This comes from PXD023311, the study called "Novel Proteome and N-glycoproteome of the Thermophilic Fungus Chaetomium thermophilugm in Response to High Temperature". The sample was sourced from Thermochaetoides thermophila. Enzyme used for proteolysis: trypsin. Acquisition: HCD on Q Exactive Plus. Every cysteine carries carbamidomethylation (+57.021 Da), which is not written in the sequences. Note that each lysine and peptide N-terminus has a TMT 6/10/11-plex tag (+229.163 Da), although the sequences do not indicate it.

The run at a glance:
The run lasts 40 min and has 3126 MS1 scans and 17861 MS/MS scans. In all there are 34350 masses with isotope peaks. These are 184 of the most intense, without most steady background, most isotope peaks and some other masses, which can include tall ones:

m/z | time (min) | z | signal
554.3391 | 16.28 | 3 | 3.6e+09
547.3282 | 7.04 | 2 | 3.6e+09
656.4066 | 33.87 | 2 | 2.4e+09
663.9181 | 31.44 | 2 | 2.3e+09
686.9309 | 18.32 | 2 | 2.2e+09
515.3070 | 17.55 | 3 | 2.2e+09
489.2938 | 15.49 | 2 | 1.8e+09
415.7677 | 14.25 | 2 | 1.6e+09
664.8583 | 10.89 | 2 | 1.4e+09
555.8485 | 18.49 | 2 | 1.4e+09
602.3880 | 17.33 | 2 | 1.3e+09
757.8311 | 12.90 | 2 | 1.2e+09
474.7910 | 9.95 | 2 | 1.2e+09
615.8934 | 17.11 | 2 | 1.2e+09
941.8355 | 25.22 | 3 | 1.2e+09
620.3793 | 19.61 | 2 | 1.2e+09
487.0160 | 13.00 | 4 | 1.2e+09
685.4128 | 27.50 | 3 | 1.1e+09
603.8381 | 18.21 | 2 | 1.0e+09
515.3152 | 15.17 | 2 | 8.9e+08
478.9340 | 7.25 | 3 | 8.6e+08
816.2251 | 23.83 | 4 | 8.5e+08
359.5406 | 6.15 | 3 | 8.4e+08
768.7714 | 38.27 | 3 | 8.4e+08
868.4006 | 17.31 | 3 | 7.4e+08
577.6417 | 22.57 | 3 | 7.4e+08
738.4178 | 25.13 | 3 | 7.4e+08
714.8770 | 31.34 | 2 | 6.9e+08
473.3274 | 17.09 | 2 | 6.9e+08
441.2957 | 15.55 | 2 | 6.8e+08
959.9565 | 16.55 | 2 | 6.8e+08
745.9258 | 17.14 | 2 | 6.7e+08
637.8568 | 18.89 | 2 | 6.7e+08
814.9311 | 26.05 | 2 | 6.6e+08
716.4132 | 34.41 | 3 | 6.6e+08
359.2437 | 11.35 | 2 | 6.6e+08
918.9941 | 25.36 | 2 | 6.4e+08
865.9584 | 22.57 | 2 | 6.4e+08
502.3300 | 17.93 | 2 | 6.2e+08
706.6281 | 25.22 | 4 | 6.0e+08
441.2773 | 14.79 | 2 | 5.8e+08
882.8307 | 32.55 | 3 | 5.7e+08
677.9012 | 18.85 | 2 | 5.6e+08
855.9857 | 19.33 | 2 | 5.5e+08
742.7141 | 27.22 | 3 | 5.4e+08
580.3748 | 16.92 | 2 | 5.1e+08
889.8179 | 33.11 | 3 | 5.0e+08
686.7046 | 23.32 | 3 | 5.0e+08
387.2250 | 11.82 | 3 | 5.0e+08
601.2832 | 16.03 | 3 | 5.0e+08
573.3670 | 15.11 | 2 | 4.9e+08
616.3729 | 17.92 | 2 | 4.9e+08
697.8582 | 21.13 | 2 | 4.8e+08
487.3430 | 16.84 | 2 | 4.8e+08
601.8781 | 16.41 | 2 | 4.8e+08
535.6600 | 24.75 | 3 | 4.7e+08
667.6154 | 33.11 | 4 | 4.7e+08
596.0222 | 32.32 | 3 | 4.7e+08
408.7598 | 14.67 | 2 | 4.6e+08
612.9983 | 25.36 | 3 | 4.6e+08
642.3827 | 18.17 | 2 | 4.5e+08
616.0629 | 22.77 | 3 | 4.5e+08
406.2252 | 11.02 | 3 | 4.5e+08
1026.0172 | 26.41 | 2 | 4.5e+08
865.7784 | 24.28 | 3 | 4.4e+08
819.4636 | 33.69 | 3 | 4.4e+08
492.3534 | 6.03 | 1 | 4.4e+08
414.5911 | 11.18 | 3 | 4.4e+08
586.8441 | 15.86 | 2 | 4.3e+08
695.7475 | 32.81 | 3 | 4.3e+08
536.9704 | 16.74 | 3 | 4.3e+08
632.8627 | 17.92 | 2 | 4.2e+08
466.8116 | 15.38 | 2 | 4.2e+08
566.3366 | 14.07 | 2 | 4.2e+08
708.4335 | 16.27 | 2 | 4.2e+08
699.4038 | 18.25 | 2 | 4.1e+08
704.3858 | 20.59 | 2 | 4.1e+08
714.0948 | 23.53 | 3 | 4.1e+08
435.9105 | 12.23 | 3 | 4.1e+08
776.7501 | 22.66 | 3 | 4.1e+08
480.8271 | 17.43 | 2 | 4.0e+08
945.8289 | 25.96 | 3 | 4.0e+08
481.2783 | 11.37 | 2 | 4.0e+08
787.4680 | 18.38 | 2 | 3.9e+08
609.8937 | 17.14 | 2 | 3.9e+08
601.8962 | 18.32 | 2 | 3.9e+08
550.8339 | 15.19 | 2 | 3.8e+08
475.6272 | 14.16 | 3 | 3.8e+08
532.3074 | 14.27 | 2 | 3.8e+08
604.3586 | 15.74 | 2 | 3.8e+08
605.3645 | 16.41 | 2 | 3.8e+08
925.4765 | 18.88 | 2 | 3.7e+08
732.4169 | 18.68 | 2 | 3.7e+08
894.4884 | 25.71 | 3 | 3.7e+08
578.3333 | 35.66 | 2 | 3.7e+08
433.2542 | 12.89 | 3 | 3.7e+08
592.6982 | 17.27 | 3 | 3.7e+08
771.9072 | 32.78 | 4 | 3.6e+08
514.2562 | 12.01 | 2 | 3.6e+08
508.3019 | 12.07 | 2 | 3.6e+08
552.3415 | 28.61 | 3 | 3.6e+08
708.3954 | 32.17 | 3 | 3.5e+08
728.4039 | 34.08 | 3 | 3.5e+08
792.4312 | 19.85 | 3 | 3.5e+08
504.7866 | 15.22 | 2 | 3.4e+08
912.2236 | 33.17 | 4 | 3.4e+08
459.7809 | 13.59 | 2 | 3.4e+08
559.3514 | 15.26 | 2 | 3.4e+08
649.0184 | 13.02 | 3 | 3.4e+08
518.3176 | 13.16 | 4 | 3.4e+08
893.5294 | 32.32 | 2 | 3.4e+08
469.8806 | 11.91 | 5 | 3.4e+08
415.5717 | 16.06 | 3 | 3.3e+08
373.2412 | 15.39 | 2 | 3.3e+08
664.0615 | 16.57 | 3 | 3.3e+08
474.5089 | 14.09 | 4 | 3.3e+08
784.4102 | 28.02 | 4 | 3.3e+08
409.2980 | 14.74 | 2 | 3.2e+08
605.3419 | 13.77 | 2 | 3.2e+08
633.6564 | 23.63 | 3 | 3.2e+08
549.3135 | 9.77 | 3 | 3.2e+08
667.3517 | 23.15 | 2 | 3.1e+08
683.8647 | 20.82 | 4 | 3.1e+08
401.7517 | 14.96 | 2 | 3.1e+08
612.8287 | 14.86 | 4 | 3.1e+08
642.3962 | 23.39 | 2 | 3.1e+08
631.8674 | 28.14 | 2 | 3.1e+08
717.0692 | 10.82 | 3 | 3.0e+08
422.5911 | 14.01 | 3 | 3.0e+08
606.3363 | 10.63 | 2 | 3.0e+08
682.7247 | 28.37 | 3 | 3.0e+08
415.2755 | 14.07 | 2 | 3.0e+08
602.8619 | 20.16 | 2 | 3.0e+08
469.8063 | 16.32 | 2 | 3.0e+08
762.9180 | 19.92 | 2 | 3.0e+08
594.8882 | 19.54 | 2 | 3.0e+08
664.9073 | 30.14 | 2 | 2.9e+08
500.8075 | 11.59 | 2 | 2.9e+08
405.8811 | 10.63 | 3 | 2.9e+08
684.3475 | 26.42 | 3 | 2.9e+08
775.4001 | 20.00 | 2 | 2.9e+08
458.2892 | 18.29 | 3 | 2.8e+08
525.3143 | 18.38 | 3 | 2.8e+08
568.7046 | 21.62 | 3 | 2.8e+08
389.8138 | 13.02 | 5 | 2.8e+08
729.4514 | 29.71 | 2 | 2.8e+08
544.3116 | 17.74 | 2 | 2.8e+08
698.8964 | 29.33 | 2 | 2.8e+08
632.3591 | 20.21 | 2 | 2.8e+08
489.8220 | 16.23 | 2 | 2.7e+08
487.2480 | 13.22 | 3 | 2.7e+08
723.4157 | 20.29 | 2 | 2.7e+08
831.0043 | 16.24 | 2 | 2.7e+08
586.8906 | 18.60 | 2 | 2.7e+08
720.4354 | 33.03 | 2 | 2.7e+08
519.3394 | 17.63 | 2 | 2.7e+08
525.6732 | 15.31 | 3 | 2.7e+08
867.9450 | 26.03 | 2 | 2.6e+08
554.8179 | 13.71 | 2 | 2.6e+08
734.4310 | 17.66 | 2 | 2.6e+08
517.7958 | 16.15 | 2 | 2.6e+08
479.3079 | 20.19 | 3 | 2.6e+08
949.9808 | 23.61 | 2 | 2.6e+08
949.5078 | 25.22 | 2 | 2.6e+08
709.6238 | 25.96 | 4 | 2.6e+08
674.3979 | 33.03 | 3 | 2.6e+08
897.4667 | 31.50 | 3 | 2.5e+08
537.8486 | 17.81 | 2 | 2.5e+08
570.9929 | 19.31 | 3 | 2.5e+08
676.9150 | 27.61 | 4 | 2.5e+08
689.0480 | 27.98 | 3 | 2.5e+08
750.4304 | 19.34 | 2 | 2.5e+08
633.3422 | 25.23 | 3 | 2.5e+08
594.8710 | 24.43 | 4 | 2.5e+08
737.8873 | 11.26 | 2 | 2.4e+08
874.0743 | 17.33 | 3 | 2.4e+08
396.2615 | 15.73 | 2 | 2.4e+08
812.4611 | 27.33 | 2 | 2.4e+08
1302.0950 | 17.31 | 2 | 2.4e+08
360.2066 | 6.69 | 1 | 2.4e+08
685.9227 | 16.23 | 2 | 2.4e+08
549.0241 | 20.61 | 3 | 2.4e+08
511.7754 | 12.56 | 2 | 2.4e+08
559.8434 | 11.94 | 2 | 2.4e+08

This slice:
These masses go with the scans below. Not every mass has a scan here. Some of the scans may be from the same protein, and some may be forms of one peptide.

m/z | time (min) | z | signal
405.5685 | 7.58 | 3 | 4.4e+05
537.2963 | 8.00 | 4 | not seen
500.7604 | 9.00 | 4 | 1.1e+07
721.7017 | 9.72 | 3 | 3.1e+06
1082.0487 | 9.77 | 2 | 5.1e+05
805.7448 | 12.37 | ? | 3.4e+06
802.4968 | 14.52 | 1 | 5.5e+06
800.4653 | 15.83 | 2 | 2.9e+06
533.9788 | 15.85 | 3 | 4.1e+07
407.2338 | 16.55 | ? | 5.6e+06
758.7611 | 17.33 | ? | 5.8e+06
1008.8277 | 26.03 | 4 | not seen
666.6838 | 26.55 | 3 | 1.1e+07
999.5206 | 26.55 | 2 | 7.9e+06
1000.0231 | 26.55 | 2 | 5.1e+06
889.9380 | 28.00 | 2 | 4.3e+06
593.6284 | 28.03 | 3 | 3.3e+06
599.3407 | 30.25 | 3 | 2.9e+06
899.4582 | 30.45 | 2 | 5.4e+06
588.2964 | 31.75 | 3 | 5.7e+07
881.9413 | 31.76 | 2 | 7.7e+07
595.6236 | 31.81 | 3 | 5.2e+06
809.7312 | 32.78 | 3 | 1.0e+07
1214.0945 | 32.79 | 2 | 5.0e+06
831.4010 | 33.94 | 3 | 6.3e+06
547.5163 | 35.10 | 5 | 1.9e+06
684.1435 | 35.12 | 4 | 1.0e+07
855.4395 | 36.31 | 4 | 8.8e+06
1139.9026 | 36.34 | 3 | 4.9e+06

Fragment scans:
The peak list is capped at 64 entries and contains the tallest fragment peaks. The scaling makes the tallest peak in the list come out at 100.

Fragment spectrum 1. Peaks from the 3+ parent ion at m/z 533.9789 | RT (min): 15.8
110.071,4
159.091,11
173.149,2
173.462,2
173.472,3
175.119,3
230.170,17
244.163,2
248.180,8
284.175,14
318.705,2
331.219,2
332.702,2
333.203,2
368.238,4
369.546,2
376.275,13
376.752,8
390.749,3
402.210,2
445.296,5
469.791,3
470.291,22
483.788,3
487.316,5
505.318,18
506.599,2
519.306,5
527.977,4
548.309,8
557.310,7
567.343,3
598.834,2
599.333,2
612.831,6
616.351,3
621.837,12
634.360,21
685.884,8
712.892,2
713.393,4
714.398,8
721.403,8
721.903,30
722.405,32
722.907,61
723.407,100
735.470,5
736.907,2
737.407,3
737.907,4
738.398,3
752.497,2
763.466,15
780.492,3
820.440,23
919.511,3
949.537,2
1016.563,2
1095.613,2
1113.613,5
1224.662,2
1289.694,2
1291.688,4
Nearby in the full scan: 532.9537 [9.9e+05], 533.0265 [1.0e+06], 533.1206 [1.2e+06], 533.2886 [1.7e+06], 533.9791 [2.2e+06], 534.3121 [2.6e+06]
Proposed peptides:
  TRPPVWEEK - 99%
From: Putative phosphate metabolism protein (CTHT_0037950, G0S887, Chaetomium thermophilum)
Assignments:
ion	m/z
immonium W	159.091
tag ion	230.170
b2^2	244.163
b3-NH3^2	284.175
b1	331.219
b4-NH3^2	332.702
y1	376.275
b5^2	390.749
y4-NH3^2	402.210
b2-NH3	470.291
b6^2	483.788
b2	487.316
y2	505.318
precursor-H2O^3	527.977
b7^2	548.309
y7^2	557.310
b3-NH3	567.343
b8^2	612.831
y3-H2O	616.351
y3	634.360
a5	752.497
b5-NH3	763.466
b5	780.492
y4	820.440
y5	919.511
b6-NH3	949.537
y6	1016.563
b7	1095.613
y7	1113.613
b8	1224.662

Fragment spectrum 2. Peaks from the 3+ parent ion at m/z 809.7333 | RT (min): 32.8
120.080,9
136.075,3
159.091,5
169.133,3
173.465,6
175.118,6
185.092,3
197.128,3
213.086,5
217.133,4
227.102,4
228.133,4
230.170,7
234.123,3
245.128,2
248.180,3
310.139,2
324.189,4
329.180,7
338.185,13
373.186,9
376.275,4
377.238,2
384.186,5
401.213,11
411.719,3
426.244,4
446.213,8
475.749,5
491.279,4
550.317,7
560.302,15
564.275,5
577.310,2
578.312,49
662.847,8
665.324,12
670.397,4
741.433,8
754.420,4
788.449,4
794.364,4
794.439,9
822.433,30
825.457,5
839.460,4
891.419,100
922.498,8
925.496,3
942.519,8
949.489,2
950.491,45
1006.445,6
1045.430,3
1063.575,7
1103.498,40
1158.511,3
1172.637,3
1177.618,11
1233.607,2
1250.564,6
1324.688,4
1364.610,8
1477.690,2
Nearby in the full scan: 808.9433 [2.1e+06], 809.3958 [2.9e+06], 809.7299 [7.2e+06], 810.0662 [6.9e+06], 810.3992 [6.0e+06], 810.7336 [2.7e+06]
Proposed peptides:
  FGGSPFQINFPDPETYPER - 99%
From: Hedgehog receptor-like protein (CTHT_0043300, G0SAS3, Chaetomium thermophilum)
Assignments:
ion	m/z
immonium F	120.080
immonium Y	136.075
y1	175.118
int SP	185.092
int PD	213.086
int PF-CO	217.133
int PE	227.102
int IN	228.133
tag ion	230.170
int PF	245.128
int PDP	310.139
int PFQ	373.186
b1	377.238
y3-NH3	384.186
y3	401.213
y7^2	446.213
b3	491.279
a4	550.317
b4-H2O	560.302
y4	564.275
b4	578.312
y5	665.324
y6	794.364
a6	794.439
b6	822.433
y7	891.419
a7	922.498
b7	950.491
y8	1006.445
b8	1063.575
y9	1103.498
b9	1177.618
y10	1250.564
b10	1324.688
y11	1364.610
y12	1477.690

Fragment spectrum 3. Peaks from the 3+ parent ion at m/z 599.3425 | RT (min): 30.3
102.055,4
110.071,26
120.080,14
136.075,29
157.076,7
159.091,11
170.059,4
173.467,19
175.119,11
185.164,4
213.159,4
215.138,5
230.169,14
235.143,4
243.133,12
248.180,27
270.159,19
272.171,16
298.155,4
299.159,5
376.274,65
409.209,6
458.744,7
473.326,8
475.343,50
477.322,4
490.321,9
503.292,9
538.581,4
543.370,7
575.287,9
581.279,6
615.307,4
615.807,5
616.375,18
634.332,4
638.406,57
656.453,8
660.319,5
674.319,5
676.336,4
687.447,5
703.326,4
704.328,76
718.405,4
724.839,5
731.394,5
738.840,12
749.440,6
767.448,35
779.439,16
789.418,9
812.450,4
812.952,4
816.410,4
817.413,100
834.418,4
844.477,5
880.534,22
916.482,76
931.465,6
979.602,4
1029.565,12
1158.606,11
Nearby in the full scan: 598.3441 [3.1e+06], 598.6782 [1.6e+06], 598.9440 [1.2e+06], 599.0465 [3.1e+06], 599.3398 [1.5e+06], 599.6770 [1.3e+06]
Proposed peptides:
  SEEEIVLEYVK - 99%
From: Glycosyltransferase family 28 N-terminal domain-containing protein (CTHT_0053400, G0SDY0, Chaetomium thermophilum)
Assignments:
ion	m/z
immonium E	102.055
immonium Y	136.075
int IV-CO	185.164
int IV	213.159
int EI-CO	215.138
tag ion	230.169
int EI	243.133
y1	376.274
y2	475.343
b3	575.287
y3	638.406
a4	676.336
b4	704.328
y4-H2O	749.440
y4	767.448
a5	789.418
b5	817.413
y5	880.534
b6	916.482
y6	979.602
b7	1029.565
b8	1158.606

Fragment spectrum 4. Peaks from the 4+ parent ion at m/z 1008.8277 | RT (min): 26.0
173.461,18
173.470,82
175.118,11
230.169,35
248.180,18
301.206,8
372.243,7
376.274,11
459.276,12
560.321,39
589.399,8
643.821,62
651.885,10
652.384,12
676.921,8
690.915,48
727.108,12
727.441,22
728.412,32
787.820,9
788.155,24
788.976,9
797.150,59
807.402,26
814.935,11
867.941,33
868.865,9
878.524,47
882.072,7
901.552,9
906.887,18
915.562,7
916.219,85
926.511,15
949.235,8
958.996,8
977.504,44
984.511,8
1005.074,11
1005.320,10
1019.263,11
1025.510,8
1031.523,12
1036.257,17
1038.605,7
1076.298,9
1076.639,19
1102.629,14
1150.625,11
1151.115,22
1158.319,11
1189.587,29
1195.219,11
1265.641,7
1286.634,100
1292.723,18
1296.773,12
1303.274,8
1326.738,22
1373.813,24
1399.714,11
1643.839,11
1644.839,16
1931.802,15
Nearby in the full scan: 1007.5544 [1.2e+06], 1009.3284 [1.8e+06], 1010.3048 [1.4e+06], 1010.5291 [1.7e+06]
Proposed peptides:
  AASTPAPTPKPVASSKPLPFLPPDGIPATYAER - 99%
From: Uncharacterized protein (CTHT_0025040, G0S5P9, Chaetomium thermophilum)
Assignments:
ion	m/z
y1	175.118
tag ion	230.169
b1	301.206
b2	372.243
b3	459.276
b4	560.321
y12^2	643.821
b10^2	690.915
b16^3	727.108
b16^3 M+1	727.441
b6	728.412
b12^2	788.976
b18^3	797.150
y7	807.402
b20^3	878.524
b21^3	916.219
b8	926.511
y9	977.504
b24^3	1019.263
y25^3	1036.257
y29^3	1158.319
y11	1189.587
b18^2	1195.219
y12	1286.634
y23^2	1326.738
b21^2	1373.813
y13	1399.714
y15	1643.839
y15 M+1	1644.839

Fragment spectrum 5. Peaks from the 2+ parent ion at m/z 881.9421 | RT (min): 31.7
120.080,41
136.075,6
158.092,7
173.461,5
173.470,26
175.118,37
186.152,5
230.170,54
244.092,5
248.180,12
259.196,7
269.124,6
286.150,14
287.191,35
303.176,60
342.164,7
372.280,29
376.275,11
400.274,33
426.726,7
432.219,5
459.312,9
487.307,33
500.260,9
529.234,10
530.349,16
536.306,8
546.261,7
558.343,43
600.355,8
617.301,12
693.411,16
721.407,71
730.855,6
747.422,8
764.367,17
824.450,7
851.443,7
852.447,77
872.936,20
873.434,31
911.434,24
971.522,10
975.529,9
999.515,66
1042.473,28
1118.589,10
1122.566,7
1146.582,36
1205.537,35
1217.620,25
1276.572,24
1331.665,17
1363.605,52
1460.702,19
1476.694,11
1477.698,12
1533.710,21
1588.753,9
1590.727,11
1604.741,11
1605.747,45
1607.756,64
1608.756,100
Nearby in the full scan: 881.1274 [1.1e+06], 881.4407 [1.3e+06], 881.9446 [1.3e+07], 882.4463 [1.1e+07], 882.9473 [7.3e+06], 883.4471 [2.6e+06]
Proposed peptides:
  GLSAYMFFANEQR - 99%
From: Non-histone chromosomal protein 6 (CTHT_0010300, G0S0K1, Chaetomium thermophilum)
Assignments:
ion	m/z
immonium F	120.080
immonium Y	136.075
y1-NH3	158.092
y1	175.118
tag ion	230.170
int NE	244.092
a1	259.196
y2-NH3	286.150
b1	287.191
y2	303.176
a2	372.280
b2	400.274
y3	432.219
a3	459.312
b3	487.307
y4-NH3	529.234
a4	530.349
y4	546.261
b4	558.343
y5	617.301
a5	693.411
b5	721.407
y6	764.367
a6	824.450
b6	852.447
precursor-H2O^2	872.936
precursor-NH3^2	873.434
y7	911.434
a7	971.522
b7	999.515
y8	1042.473
a8	1118.589
b8	1146.582
y9	1205.537
b9	1217.620
y10	1276.572
b10	1331.665
y11	1363.605
b11	1460.702
y12	1476.694
y12 M+1	1477.698
b12	1588.753

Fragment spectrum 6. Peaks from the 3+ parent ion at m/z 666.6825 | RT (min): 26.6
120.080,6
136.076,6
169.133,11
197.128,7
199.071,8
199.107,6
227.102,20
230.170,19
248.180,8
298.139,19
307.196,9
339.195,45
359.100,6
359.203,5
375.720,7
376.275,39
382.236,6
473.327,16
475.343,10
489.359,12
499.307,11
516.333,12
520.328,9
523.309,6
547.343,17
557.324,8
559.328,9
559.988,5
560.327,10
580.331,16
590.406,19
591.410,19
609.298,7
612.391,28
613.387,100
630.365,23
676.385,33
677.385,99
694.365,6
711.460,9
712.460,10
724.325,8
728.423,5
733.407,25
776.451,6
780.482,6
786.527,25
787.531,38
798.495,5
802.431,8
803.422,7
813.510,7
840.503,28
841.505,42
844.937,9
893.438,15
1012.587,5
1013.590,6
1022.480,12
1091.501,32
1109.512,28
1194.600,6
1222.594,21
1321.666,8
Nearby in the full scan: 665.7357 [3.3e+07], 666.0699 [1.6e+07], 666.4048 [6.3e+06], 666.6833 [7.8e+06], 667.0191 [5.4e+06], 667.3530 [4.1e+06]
Proposed peptides:
  FGLEGCESLVPGM(ox)K - 99%
From: 2-oxoglutarate dehydrogenase, mitochondrial (CTHT_0001270, G0RZ09, Chaetomium thermophilum)
Assignments:
ion	m/z
immonium F	120.080
tag ion	230.170
y4-CH4SO^2	307.196
y4^2	339.195
y1	376.275
y3-CH4SO	516.333
y2	523.309
b3	547.343
y3	580.331
y4-CH4SO	613.387
b4	676.385
y4	677.385
b5	733.407
y5	776.451
b6	893.438
b7	1022.480
b8-H2O	1091.501
b8	1109.512
a9	1194.600
b9	1222.594
b10	1321.666
Probably co-isolated: SLEAPLPEAAPVTLK, 3+, precursor 665.40. Ions: y2 489.359, b3 559.328, y3 590.406, b4 630.365, y5 786.527, b6 840.503

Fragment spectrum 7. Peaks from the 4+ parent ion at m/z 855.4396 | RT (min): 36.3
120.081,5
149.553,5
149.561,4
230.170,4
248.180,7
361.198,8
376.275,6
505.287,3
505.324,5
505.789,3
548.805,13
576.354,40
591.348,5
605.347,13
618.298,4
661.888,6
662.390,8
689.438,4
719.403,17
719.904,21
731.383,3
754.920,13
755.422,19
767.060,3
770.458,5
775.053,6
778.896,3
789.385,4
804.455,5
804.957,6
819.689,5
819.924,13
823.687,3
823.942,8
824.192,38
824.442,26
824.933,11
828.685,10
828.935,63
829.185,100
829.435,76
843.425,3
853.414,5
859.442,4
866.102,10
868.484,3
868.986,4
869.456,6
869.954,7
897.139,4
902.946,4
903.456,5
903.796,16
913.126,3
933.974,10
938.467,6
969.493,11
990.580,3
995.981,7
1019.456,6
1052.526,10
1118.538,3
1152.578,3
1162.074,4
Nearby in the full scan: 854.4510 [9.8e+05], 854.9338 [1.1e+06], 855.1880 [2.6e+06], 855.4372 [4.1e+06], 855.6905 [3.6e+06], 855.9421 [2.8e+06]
Proposed peptides:
  TIEAPVFHVNADDVEAVNFVCQLAADWR via the M+3 peak - 75%
From: 2-oxoglutarate dehydrogenase, mitochondrial (CTHT_0001270, G0RZ09, Chaetomium thermophilum), if the peptide is right
Assignments:
ion	m/z
immonium F	120.081
tag ion	230.170
y2	361.198
y5	618.298
y6	731.383
b13^2	819.924
y7	859.442
b14^2	869.456
b14^2 M+1	869.954
b15^2	933.974
b16^2	969.493
y9	1118.538

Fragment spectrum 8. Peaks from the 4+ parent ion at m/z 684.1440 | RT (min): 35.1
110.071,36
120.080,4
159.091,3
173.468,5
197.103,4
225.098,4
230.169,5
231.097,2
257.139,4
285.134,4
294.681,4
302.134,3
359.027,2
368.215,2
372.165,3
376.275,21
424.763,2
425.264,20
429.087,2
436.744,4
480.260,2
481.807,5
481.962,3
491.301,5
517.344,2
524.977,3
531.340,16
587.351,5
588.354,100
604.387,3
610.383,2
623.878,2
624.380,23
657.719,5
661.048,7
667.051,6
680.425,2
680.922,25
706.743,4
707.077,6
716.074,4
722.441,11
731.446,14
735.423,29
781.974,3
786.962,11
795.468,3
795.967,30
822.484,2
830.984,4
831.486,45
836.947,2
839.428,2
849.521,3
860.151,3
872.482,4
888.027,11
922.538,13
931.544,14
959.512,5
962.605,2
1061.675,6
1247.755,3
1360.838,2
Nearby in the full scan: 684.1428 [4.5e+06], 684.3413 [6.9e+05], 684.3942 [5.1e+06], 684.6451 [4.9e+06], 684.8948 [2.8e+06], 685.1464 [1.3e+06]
Proposed peptides:
  KFDIVWITEALSHFPDK - 99%
From: Methyltransferase type 11 domain-containing protein (CTHT_0062290, G0SE37, Chaetomium thermophilum)
Assignments:
ion	m/z
immonium H	110.071
immonium F	120.080
immonium W	159.091
int SH-CO	197.103
int SH	225.098
tag ion	230.169
int TE	231.097
int HF-CO	257.139
int HF	285.134
y3^2	294.681
int TEA	302.134
y4^2	368.215
int SHF	372.165
y1	376.275
b3^2	425.264
y5^2	436.744
y6^2	480.260
b4^2	481.807
y2	491.301
b5^2	531.340
y3	588.354
b6^2	624.380
b13^3	667.051
b7^2	680.922
b14^3	716.074
b8-H2O^2	722.441
b8^2	731.446
y4	735.423
b9-H2O^2	786.962
b9^2	795.967
b10-H2O^2	822.484
b10^2	831.486
y12^2	836.947
b3	849.521
y5	872.482
b11^2	888.027
b12-H2O^2	922.538
b12^2	931.544
y6	959.512
b4	962.605
b5	1061.675
b6	1247.755
b7	1360.838

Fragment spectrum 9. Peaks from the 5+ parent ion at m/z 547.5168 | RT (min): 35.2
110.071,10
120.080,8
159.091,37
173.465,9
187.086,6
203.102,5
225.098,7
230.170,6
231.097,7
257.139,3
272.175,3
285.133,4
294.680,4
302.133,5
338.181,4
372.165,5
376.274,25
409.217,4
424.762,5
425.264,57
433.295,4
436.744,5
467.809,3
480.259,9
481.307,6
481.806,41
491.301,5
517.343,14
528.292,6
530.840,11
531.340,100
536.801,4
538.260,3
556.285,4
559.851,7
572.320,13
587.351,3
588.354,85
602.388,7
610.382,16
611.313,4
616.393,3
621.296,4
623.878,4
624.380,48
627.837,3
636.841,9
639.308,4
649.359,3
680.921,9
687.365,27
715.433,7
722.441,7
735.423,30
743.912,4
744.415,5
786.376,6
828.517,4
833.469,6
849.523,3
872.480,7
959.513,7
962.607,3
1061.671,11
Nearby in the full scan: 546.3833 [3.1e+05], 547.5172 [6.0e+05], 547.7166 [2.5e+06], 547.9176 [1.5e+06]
Same neutral mass as scan 8, at another charge and at about the same time. The peaks in common include that scan's y2, y3, y3^2, y4, y5, y5^2, y6 and y6^2.
Proposed peptides:
  KFDIVWITEALSHFPDK - 99%
From: Methyltransferase type 11 domain-containing protein (CTHT_0062290, G0SE37, Chaetomium thermophilum)
Assignments:
ion	m/z
immonium H	110.071
immonium F	120.080
immonium W	159.091
int TE-CO	203.102
int SH	225.098
tag ion	230.170
int TE	231.097
int HF-CO	257.139
int HF	285.133
y3^2	294.680
int TEA	302.133
int LSH	338.181
int SHF	372.165
y1	376.274
int ALSH	409.217
b3^2	425.264
y5^2	436.744
y6^2	480.259
b4^2	481.806
y2	491.301
y7-NH3^2	528.292
b5^2	531.340
y7^2	536.801
y8^2	572.320
y3	588.354
b6^2	624.380
y9-H2O^2	627.837
y9^2	636.841
b7^2	680.921
y10^2	687.365
b8-H2O^2	722.441
y4	735.423
y11^2	743.912
y11^2 M+1	744.415
b3	849.523
y5	872.480
y6	959.513
b4	962.607
b5	1061.671

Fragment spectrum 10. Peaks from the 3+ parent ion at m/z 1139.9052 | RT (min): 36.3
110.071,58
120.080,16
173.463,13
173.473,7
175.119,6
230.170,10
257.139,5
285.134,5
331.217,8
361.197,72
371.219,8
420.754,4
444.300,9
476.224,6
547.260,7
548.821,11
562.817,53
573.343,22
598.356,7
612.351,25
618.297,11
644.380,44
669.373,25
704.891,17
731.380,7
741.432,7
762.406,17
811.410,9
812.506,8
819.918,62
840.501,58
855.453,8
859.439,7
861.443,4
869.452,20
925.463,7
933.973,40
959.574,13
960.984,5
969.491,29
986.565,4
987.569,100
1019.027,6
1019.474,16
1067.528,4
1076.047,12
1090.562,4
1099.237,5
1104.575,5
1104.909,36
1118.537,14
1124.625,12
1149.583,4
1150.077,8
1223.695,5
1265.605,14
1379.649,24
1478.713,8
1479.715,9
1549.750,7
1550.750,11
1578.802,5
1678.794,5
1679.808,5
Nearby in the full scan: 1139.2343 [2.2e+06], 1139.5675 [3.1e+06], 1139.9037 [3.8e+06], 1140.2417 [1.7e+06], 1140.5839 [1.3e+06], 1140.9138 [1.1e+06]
Proposed peptides:
  TIEAPVFHVNADDVEAVNFVCQLAADWR via the M+2 peak - 99%
From: 2-oxoglutarate dehydrogenase, mitochondrial (CTHT_0001270, G0RZ09, Chaetomium thermophilum)
Assignments:
ion	m/z
immonium H	110.071
immonium F	120.080
y1	175.119
tag ion	230.170
int FH-CO	257.139
int FH	285.134
b1	331.217
y2	361.197
b2	444.300
y3	476.224
y4	547.260
b8^2	562.817
b3	573.343
b9^2	612.351
y5	618.297
b4	644.380
b10^2	669.373
b11^2	704.891
y6	731.380
b5	741.432
b12^2	762.406
b13-NH3^2	811.410
a6	812.506
b13^2	819.918
b6	840.501
y7	859.439
b14^2	869.452
b15-NH3^2	925.463
b15^2	933.973
a7	959.574
b16-NH3^2	960.984
b16^2	969.491
b7	987.569
b17^2	1019.027
y8	1019.474
b18-NH3^2	1067.528
b18^2	1076.047
y9	1118.537
b8	1124.625
b19^2	1149.583
b19^2 M+1	1150.077
b9	1223.695
y10	1265.605
y11	1379.649
y12	1478.713
y12 M+1	1479.715
y13	1549.750
y13 M+1	1550.750
y14	1678.794
y14 M+1	1679.808

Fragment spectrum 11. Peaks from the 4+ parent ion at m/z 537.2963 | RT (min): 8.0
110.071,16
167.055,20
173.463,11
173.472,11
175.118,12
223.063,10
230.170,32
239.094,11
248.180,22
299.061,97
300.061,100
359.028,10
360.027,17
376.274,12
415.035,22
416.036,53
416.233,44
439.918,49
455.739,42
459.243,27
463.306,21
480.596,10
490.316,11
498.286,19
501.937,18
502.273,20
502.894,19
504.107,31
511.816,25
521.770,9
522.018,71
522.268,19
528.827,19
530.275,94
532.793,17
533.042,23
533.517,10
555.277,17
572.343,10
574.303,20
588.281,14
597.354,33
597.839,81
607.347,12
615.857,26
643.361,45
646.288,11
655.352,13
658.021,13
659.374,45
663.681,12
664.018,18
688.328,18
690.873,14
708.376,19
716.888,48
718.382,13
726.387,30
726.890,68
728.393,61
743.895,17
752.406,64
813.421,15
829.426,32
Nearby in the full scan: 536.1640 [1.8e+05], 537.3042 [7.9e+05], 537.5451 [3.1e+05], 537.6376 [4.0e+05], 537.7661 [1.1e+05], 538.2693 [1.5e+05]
Proposed peptides:
  NDAIADSSSPSRPSKR - 99%
From: Putative fork head protein (CTHT_0027300, G0S6Y3, Chaetomium thermophilum)
Assignments:
ion	m/z
y1	175.118
tag ion	230.170
y10^3	439.918
b2	459.243
y12^3	501.937
y12^3 M+1	502.273
y7^2	528.827
b3	530.275
precursor-H2O^4	532.793
precursor-NH3^4	533.042
y8^2	572.343
y9-NH3^2	607.347
y9^2	615.857
b4	643.361
b15^3	658.021
y10^2	659.374
y11-NH3^2	708.376
y11^2	716.888
y12-NH3^2	743.895
y12^2	752.406
b6	829.426

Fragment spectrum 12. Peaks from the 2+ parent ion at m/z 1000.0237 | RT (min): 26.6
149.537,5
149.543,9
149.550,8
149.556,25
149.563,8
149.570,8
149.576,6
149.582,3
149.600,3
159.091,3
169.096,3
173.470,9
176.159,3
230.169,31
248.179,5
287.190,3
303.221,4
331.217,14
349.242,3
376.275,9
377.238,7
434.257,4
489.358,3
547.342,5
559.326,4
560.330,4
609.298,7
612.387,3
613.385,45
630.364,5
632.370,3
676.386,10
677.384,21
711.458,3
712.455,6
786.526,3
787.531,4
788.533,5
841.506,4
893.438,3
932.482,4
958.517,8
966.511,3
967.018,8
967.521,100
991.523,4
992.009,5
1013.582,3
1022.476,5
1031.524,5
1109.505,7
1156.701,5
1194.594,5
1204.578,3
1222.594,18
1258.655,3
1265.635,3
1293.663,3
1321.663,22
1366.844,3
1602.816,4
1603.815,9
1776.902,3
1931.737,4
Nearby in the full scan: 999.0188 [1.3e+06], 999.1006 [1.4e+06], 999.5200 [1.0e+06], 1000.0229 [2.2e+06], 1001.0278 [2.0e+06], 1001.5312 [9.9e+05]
Proposed peptides:
  FGLEGCESLVPGM(ox)K via the M+1 peak - 95%
From: 2-oxoglutarate dehydrogenase, mitochondrial (CTHT_0001270, G0RZ09, Chaetomium thermophilum)
Assignments:
ion	m/z
tag ion	230.169
a1	349.242
y1	376.275
b1	377.238
b2	434.257
b3	547.342
y4-CH4SO	613.385
b4	676.386
y4	677.384
y5-CH4SO	712.455
b6	893.438
precursor-CH4SO^2	967.521
b7	1022.476
b8	1109.505
a9	1194.594
b9-H2O	1204.578
b9	1222.594
y10-CH4SO	1258.655
y9	1265.635
a10	1293.663
b10	1321.663
y13-H2O	1603.815

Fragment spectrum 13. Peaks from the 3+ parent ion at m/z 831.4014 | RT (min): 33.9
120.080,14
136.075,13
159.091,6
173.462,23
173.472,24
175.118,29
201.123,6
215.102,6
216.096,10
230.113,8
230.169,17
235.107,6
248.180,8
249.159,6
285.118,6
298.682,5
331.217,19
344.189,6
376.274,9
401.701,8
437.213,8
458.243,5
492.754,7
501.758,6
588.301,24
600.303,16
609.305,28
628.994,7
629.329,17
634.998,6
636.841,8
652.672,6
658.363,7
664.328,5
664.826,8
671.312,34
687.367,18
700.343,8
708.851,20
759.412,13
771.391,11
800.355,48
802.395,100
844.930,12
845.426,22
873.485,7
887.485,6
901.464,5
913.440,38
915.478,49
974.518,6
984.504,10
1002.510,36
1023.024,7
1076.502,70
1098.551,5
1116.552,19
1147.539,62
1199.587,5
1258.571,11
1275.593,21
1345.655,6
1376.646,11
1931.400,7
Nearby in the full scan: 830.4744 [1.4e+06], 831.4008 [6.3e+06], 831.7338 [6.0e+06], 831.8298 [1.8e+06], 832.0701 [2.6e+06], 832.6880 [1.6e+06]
Proposed peptides:
  TPCVDLSNTQAYIEAYFDR - 99%
From: Xylanolytic transcriptional activator regulatory domain-containing protein (CTHT_0033500, G0S5T0, Chaetomium thermophilum)
Assignments:
ion	m/z
immonium F	120.080
immonium Y	136.075
y1	175.118
int LS	201.123
int VD	215.102
int NT	216.096
int TQ	230.113
tag ion	230.169
int AY	235.107
b1	331.217
y3	437.213
b3	588.301
y5	671.312
b4	687.367
y6	800.355
b5	802.395
a6	887.485
y7	913.440
b6	915.478
a7	974.518
b7-H2O	984.504
b7	1002.510
y8	1076.502
b8-H2O	1098.551
b8	1116.552
y9	1147.539
b9-H2O	1199.587
y10-NH3	1258.571
y10	1275.593
b10	1345.655
y11	1376.646

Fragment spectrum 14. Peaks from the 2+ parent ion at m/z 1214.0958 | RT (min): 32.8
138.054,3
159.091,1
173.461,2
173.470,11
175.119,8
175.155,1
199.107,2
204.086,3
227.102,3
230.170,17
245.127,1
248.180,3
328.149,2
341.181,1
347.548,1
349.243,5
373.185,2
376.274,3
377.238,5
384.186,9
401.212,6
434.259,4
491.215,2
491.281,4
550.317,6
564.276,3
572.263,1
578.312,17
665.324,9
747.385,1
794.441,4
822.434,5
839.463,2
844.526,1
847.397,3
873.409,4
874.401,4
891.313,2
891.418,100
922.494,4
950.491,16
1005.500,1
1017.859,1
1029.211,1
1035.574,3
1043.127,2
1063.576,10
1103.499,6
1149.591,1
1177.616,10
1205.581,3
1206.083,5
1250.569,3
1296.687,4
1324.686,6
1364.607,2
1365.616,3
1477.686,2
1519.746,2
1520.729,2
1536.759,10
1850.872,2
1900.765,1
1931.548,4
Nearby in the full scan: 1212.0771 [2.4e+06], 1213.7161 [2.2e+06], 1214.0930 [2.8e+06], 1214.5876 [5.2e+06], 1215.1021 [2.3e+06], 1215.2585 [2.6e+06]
Same neutral mass as scan 2, at another charge and at about the same time. The peaks in common include that scan's y3, y4, y5, y7, y9, y10, y11 and y12.
Proposed peptides:
  FGGSPFQINFPDPETYPER - 99%
From: Hedgehog receptor-like protein (CTHT_0043300, G0SAS3, Chaetomium thermophilum)
Assignments:
ion	m/z
y1	175.119
int PE-CO	199.107
int PE	227.102
tag ion	230.170
int PF	245.127
int PET	328.149
a1	349.243
int PFQ	373.185
b1	377.238
y3-NH3	384.186
y3	401.212
b2	434.259
int PETY	491.215
b3	491.281
a4	550.317
y4	564.276
b4	578.312
y5	665.324
int PFQINF	747.385
a6	794.441
b6	822.434
y7-H2O	873.409
y7	891.418
a7	922.494
b7	950.491
a8	1035.574
b8	1063.576
y9	1103.499
b9	1177.616
precursor-NH3^2	1205.581
precursor-NH3^2 M+1	1206.083
y10	1250.569
a10	1296.687
b10	1324.686
y11	1364.607
y11 M+1	1365.616
y12	1477.686
b12-NH3	1519.746
b12	1536.759

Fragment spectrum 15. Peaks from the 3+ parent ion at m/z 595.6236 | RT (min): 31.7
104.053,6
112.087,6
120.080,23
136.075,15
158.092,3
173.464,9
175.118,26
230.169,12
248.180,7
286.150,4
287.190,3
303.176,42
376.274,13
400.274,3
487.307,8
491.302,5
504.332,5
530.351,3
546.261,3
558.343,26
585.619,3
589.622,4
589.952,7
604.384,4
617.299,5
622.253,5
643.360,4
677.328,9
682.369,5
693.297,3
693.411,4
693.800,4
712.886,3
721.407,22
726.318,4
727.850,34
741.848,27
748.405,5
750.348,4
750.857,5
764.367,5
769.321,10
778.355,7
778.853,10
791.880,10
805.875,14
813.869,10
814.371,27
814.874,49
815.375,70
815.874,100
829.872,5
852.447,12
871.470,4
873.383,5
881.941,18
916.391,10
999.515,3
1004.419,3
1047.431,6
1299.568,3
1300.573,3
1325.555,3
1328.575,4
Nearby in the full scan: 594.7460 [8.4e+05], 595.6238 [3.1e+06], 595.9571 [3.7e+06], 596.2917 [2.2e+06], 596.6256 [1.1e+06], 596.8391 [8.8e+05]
Proposed peptides: no peptide assigned

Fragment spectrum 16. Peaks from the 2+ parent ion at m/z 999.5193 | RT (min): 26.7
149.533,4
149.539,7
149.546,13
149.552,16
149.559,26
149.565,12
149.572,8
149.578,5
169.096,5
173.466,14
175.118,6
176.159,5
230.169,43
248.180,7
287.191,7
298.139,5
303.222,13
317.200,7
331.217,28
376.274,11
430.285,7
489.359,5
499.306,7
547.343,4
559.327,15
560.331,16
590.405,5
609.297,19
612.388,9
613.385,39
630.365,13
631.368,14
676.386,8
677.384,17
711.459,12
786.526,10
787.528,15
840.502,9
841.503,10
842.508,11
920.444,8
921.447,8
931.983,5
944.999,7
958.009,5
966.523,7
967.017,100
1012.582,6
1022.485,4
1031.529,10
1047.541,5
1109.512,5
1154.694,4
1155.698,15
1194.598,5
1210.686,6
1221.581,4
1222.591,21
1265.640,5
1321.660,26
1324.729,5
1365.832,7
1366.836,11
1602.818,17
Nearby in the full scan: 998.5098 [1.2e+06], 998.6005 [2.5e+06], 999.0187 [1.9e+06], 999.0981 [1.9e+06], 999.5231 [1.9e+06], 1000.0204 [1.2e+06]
The same neutral mass as scan 6, at another charge and at about the same time. The peaks in common include scan 6's b3, b4, b7, b8, b9, b10, y1 and y4.
Proposed peptides:
  FGLEGCESLVPGM(ox)K - 90%
From: 2-oxoglutarate dehydrogenase, mitochondrial (CTHT_0001270, G0RZ09, Chaetomium thermophilum)
Assignments:
ion	m/z
tag ion	230.169
y1	376.274
b3	547.343
y4-CH4SO	613.385
b4	676.386
y4	677.384
b7	1022.485
b8	1109.512
a9	1194.598
b9	1222.591
y9	1265.640
b10	1321.660

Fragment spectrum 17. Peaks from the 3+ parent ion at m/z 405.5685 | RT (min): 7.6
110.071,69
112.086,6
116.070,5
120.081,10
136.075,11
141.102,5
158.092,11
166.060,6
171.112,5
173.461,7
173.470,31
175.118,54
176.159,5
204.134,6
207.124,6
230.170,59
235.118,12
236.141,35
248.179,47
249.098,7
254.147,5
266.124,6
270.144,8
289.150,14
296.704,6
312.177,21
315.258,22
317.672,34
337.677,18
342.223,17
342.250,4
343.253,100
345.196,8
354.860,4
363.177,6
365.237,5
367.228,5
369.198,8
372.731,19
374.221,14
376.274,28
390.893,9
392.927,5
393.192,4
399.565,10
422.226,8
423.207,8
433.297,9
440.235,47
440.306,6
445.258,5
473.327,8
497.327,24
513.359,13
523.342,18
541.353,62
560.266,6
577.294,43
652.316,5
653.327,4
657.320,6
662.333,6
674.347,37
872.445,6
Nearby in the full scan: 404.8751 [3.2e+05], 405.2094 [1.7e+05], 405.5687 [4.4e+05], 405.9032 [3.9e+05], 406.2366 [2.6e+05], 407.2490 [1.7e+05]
Proposed peptides:
  IPTPHQHR - 99%
From: Glycosyltransferase family 28 N-terminal domain-containing protein (CTHT_0053400, G0SDY0, Chaetomium thermophilum)
Assignments:
ion	m/z
immonium H	110.071
immonium R-NH3	112.086
y1-NH3	158.092
y1	175.118
int PH-CO	207.124
tag ion	230.170
int PH	235.118
int HQ	266.124
y4^2	289.150
y2	312.177
a1	315.258
y5^2	337.677
b1	343.253
int PHQ	363.177
precursor-H2O^3	399.565
y3-H2O	422.226
y3-NH3	423.207
y3	440.235
b2	440.306
a3	513.359
b3-H2O	523.342
b3	541.353
y4-NH3	560.266
y4	577.294
y5-NH3	657.320
y5	674.347
y7	872.445

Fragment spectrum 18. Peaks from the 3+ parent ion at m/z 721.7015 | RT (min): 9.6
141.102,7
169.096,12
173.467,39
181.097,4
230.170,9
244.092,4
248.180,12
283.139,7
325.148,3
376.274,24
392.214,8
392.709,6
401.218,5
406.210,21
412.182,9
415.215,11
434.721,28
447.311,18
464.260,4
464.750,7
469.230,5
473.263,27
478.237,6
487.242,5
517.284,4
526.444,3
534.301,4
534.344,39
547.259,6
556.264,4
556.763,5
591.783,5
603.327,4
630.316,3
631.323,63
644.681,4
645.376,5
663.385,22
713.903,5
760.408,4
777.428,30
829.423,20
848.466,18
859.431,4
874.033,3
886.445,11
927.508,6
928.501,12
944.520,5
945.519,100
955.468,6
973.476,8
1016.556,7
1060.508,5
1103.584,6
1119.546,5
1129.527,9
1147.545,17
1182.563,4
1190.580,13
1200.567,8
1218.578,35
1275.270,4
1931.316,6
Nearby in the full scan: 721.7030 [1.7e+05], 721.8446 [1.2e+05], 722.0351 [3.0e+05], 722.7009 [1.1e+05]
Proposed peptides:
  EGTNPTGSSSAPANESAK - 99%
From: Acetyltransferase-like protein (CTHT_0045110, G0S9A3, Chaetomium thermophilum)
Assignments:
ion	m/z
int AP-CO	141.102
int AP	169.096
tag ion	230.170
int NE	244.092
int PAN	283.139
y1	376.274
int PANE	412.182
y2	447.311
y7-H2O^2	464.260
y7-NH3^2	464.750
y7^2	473.263
b3	517.284
y3	534.344
a4	603.327
b4	631.323
y4-H2O	645.376
y4	663.385
y5-NH3	760.408
y5	777.428
b6	829.423
y6	848.466
b7	886.445
y7-H2O	927.508
y7	945.519
b8-H2O	955.468
b8	973.476
y8	1016.556
b9	1060.508
y9	1103.584
a10	1119.546
b10-H2O	1129.527
b10	1147.545
a11	1190.580
b11-H2O	1200.567
b11	1218.578

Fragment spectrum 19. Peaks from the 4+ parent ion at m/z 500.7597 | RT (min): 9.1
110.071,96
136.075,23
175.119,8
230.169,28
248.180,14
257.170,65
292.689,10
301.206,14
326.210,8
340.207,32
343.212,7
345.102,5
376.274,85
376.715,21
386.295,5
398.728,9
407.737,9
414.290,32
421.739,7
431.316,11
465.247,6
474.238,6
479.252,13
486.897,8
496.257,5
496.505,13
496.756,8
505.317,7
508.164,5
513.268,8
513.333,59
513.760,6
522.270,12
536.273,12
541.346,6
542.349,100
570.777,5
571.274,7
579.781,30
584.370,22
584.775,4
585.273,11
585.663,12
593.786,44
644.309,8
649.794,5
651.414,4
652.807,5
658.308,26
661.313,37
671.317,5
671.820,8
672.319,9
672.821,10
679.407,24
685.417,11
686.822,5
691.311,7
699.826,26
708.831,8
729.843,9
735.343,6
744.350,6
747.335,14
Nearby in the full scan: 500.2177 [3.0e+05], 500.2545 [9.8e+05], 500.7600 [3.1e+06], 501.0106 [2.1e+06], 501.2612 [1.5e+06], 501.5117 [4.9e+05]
Proposed peptides:
  AIQHYN(deam)NDETAHK - 95%
From: 2-oxoglutarate dehydrogenase, mitochondrial (CTHT_0001270, G0RZ09, Chaetomium thermophilum)
Assignments:
ion	m/z
immonium H	110.071
immonium Y	136.075
tag ion	230.169
y2^2	257.170
y3^2	292.689
b1	301.206
b4^2	340.207
y4^2	343.212
int N(deam)ND	345.102
y1	376.274
a2	386.295
y5-H2O^2	398.728
y5^2	407.737
b2	414.290
b5^2	421.739
y6^2	465.247
b6^2	479.252
y10^3	486.897
precursor-H2O^4	496.257
precursor-NH3^4	496.505
precursor-NH3^4 M+1	496.756
int YN(deam)ND	508.164
y7-H2O^2	513.268
y2	513.333
y7-NH3^2	513.760
y7^2	522.270
b7^2	536.273
b3	542.349
y8-H2O^2	570.777
y8-NH3^2	571.274
y8^2	579.781
y3	584.370
b8-H2O^2	584.775
b8-NH3^2	585.273
b8^2	593.786
b9-NH3^2	649.794
a4	651.414
b9^2	658.308
y9^2	661.313
b4	679.407
y4	685.417
b10-H2O^2	699.826
b10^2	708.831
y10^2	729.843
b11-H2O^2	735.343
b11^2	744.350

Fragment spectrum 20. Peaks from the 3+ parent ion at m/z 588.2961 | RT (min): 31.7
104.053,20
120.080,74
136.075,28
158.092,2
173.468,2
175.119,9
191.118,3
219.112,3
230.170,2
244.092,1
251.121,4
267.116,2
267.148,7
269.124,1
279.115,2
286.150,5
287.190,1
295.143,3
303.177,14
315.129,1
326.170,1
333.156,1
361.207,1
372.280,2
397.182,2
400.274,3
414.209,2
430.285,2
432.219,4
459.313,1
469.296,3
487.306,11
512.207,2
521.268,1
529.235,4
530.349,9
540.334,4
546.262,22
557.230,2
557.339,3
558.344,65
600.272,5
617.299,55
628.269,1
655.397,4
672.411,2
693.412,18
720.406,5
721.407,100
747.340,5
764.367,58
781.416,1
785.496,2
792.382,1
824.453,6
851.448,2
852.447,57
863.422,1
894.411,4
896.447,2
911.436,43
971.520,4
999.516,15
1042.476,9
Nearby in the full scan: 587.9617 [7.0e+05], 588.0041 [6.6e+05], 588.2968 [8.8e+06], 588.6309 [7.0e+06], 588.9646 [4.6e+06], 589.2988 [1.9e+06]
Same neutral mass as scan 5, in a different charge state and at about the same time. The peaks in common include scan 5's y1, y2, y3, y4, y5, y6, y7 and y8.
Proposed peptides:
  GLSAYMFFANEQR - 99%
From: Non-histone chromosomal protein 6 (CTHT_0010300, G0S0K1, Chaetomium thermophilum)
Assignments:
ion	m/z
immonium M	104.053
immonium F	120.080
immonium Y	136.075
y1-NH3	158.092
y1	175.119
int FA-CO	191.118
int FA	219.112
tag ion	230.170
int NE	244.092
int MF-CO	251.121
int FF-CO	267.148
int MF	279.115
y2-NH3	286.150
b1	287.190
int FF	295.143
y2	303.177
int ANE	315.129
int FAN	333.156
a2	372.280
b2	400.274
y3-H2O	414.209
y3	432.219
a3	459.313
b3-H2O	469.296
b3	487.306
y4-NH3	529.235
a4	530.349
b4-H2O	540.334
y4	546.262
b4	558.344
y5-NH3	600.272
y5	617.299
a5	693.412
b5	721.407
y6-NH3	747.340
y6	764.367
a6	824.453
b6	852.447
y7-NH3	894.411
y7	911.436
a7	971.520
b7	999.516
y8	1042.476

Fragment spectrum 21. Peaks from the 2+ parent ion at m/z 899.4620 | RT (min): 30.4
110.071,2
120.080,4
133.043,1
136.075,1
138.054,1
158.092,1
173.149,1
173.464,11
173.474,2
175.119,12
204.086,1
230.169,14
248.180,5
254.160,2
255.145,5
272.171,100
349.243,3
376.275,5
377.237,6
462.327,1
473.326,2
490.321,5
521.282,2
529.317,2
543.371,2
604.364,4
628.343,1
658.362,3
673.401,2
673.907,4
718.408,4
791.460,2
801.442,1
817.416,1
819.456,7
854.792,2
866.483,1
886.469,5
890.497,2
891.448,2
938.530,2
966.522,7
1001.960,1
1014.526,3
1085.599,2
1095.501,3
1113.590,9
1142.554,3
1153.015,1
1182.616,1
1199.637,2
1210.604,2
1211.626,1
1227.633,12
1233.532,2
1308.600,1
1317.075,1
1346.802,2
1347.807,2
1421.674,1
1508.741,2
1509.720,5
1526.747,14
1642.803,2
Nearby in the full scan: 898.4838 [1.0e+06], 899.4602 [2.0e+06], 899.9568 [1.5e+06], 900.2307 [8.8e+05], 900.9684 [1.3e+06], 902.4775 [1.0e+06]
Proposed peptides:
  FLNNTFFNPSDPR - 99%
From: Protoheme IX farnesyltransferase, mitochondrial (CTHT_0018240, G0S2S0, Chaetomium thermophilum)
Assignments:
ion	m/z
immonium F	120.080
y1-NH3	158.092
y1	175.119
tag ion	230.169
y2-H2O	254.160
y2-NH3	255.145
y2	272.171
a1	349.243
b1	377.237
a2	462.327
b2	490.321
b3	604.364
b4	718.408
a5	791.460
b5-H2O	801.442
b5	819.456
a6	938.530
b6	966.522
a7	1085.599
b7	1113.590
a8	1199.637
b8-NH3	1210.604
b8	1227.633
y11	1308.600
y12	1421.674
b11-H2O	1508.741
b11-NH3	1509.720
b11	1526.747

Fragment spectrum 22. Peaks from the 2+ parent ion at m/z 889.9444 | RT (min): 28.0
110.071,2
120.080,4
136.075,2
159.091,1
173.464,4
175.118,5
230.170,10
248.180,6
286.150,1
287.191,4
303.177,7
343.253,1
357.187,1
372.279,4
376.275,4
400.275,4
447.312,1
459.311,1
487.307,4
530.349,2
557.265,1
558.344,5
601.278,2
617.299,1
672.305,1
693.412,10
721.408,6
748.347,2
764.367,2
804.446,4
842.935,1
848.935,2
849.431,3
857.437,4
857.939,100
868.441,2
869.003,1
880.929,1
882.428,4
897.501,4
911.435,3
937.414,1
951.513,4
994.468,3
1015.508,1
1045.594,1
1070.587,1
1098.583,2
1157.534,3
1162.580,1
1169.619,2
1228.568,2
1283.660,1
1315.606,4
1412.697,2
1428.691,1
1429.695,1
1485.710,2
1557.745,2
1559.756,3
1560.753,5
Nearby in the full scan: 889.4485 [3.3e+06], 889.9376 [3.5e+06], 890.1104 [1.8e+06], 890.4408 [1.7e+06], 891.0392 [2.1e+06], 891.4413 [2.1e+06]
Against scan 5, the neutral mass is about 16.00 Da heavier. Recurring here: that scan's b3, b4, b5, y1, y2, y5, y6 and y7. Moved by the same mass: that scan's b6 to 868.441, b7 to 1015.508, b8 to 1162.580.
Proposed peptides:
  GLSAYM(ox)FFANEQR - 90%
From: Non-histone chromosomal protein 6 (CTHT_0010300, G0S0K1, Chaetomium thermophilum)
Assignments:
ion	m/z
immonium F	120.080
immonium Y	136.075
y1	175.118
tag ion	230.170
y2-NH3	286.150
b1	287.191
y2	303.177
a2	372.279
b2	400.275
a3	459.311
b3	487.307
a4	530.349
b4	558.344
y5	617.299
a5	693.412
b5	721.408
y6	764.367
b6-CH4SO	804.446
precursor-CH4SO^2	857.939
b6	868.441
precursor-H2O^2	880.929
y7	911.435
b7-CH4SO	951.513
y8-CH4SO	994.468
b7	1015.508
b8-CH4SO	1098.583
y9-CH4SO	1157.534
b8	1162.580
b9-CH4SO	1169.619
y10-CH4SO	1228.568
b10-CH4SO	1283.660
y11-CH4SO	1315.606
b11-CH4SO	1412.697
y12-CH4SO	1428.691
y12-CH4SO M+1	1429.695

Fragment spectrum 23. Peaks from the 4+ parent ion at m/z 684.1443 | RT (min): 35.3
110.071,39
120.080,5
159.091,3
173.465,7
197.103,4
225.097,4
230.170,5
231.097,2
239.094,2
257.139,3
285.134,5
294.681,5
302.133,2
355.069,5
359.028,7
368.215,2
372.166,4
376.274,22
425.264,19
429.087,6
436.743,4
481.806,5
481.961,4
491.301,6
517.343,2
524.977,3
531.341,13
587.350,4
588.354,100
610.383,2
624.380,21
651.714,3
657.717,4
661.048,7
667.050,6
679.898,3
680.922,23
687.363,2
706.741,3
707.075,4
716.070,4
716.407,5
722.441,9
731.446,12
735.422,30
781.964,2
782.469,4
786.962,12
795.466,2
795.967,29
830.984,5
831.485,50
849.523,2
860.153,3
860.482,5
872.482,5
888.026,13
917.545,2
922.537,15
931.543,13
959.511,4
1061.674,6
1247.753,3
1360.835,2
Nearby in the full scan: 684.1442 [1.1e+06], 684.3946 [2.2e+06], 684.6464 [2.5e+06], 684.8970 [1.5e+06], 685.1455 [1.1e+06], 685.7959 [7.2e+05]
Same neutral mass as scan 9, at another charge and at about the same time. Shared peaks include scan 9's y2, y3, y3^2, y4, y5, y5^2, y6 and y10^2.
Proposed peptides:
  KFDIVWITEALSHFPDK - 99%
From: Methyltransferase type 11 domain-containing protein (CTHT_0062290, G0SE37, Chaetomium thermophilum)
Assignments:
ion	m/z
immonium H	110.071
immonium F	120.080
immonium W	159.091
int SH-CO	197.103
int SH	225.097
tag ion	230.170
int TE	231.097
int HF-CO	257.139
int HF	285.134
y3^2	294.681
int TEA	302.133
y4^2	368.215
int SHF	372.166
y1	376.274
b3^2	425.264
y5^2	436.743
b4^2	481.806
y2	491.301
b5^2	531.341
y3	588.354
b6^2	624.380
b13^3	667.050
b7^2	680.922
y10^2	687.363
b14^3	716.070
b14^3 M+1	716.407
b8-H2O^2	722.441
b8^2	731.446
y4	735.422
b9-H2O^2	786.962
b9^2	795.967
b10^2	831.485
b3	849.523
y5	872.482
b11^2	888.026
b12-H2O^2	922.537
b12^2	931.543
y6	959.511
b5	1061.674
b6	1247.753
b7	1360.835

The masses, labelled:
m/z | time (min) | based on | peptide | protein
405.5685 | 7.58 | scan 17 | IPTPHQHR | Glycosyltransferase family 28 N-terminal domain-containing protein (G0SDY0)
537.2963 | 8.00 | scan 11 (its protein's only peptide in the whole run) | NDAIADSSSPSRPSKR | Putative fork head protein (G0S6Y3) (rests on one peptide)
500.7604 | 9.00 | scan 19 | AIQHYN(deam)NDETAHK | 2-oxoglutarate dehydrogenase, mitochondrial (G0RZ09)
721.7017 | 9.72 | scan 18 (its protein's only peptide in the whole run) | EGTNPTGSSSAPANESAK | Acetyltransferase-like protein (G0S9A3) (rests on one peptide)
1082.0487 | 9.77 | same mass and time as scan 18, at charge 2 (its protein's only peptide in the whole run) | EGTNPTGSSSAPANESAK | Acetyltransferase-like protein (G0S9A3) (rests on one peptide)
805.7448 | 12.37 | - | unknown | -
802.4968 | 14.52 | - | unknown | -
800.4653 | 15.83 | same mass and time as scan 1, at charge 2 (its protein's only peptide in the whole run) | TRPPVWEEK | Putative phosphate metabolism protein (G0S887) (rests on one peptide)
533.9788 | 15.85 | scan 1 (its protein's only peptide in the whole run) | TRPPVWEEK | Putative phosphate metabolism protein (G0S887) (rests on one peptide)
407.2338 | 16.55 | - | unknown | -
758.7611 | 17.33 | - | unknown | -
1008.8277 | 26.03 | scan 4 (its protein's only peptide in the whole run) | AASTPAPTPKPVASSKPLPFLPPDGIPATYAER | Uncharacterized protein (G0S5P9) (rests on one peptide)
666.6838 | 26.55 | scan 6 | FGLEGCESLVPGM(ox)K | 2-oxoglutarate dehydrogenase, mitochondrial (G0RZ09)
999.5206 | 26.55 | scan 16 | FGLEGCESLVPGM(ox)K | 2-oxoglutarate dehydrogenase, mitochondrial (G0RZ09)
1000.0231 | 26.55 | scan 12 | FGLEGCESLVPGM(ox)K via the M+1 peak | 2-oxoglutarate dehydrogenase, mitochondrial (G0RZ09)
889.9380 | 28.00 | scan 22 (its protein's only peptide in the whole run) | GLSAYM(ox)FFANEQR | Non-histone chromosomal protein 6 (G0S0K1) (rests on one peptide)
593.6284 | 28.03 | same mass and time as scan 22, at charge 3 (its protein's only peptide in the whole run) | GLSAYM(ox)FFANEQR | Non-histone chromosomal protein 6 (G0S0K1) (rests on one peptide)
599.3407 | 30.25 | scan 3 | SEEEIVLEYVK | Glycosyltransferase family 28 N-terminal domain-containing protein (G0SDY0)
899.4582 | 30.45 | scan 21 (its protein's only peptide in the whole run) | FLNNTFFNPSDPR | Protoheme IX farnesyltransferase, mitochondrial (G0S2S0) (rests on one peptide)
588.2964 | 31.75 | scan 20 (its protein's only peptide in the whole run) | GLSAYMFFANEQR | Non-histone chromosomal protein 6 (G0S0K1) (rests on one peptide)
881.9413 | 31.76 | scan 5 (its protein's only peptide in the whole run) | GLSAYMFFANEQR | Non-histone chromosomal protein 6 (G0S0K1) (rests on one peptide)
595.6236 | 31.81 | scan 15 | unknown | -
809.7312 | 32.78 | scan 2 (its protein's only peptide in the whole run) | FGGSPFQINFPDPETYPER | Hedgehog receptor-like protein (G0SAS3) (rests on one peptide)
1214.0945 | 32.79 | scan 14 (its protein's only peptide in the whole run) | FGGSPFQINFPDPETYPER | Hedgehog receptor-like protein (G0SAS3) (rests on one peptide)
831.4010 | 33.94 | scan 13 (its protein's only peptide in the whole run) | TPCVDLSNTQAYIEAYFDR | Xylanolytic transcriptional activator regulatory domain-containing protein (G0S5T0) (rests on one peptide)
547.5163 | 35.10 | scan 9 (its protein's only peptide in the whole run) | KFDIVWITEALSHFPDK | Methyltransferase type 11 domain-containing protein (G0SE37) (rests on one peptide)
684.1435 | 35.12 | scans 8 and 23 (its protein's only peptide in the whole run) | KFDIVWITEALSHFPDK | Methyltransferase type 11 domain-containing protein (G0SE37) (rests on one peptide)
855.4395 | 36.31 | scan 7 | TIEAPVFHVNADDVEAVNFVCQLAADWR via the M+3 peak (uncertain) | 2-oxoglutarate dehydrogenase, mitochondrial (G0RZ09), if the peptide is right
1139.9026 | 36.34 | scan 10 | TIEAPVFHVNADDVEAVNFVCQLAADWR via the M+2 peak | 2-oxoglutarate dehydrogenase, mitochondrial (G0RZ09)

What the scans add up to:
- Scans 3 and 17: 2 peptides of Glycosyltransferase family 28 N-terminal domain-containing protein (CTHT_0053400, G0SDY0, Chaetomium thermophilum). These scans cover residues 729-736 and 1209-1219 of its 1271 residues.
- Scans 6, 10, 12, 16 and 19: 3 peptides of 2-oxoglutarate dehydrogenase, mitochondrial (CTHT_0001270, G0RZ09, Chaetomium thermophilum). These scans cover residues 292-305, 403-415 and 481-508 of its 1042 residues. Scan 7 may belong here too.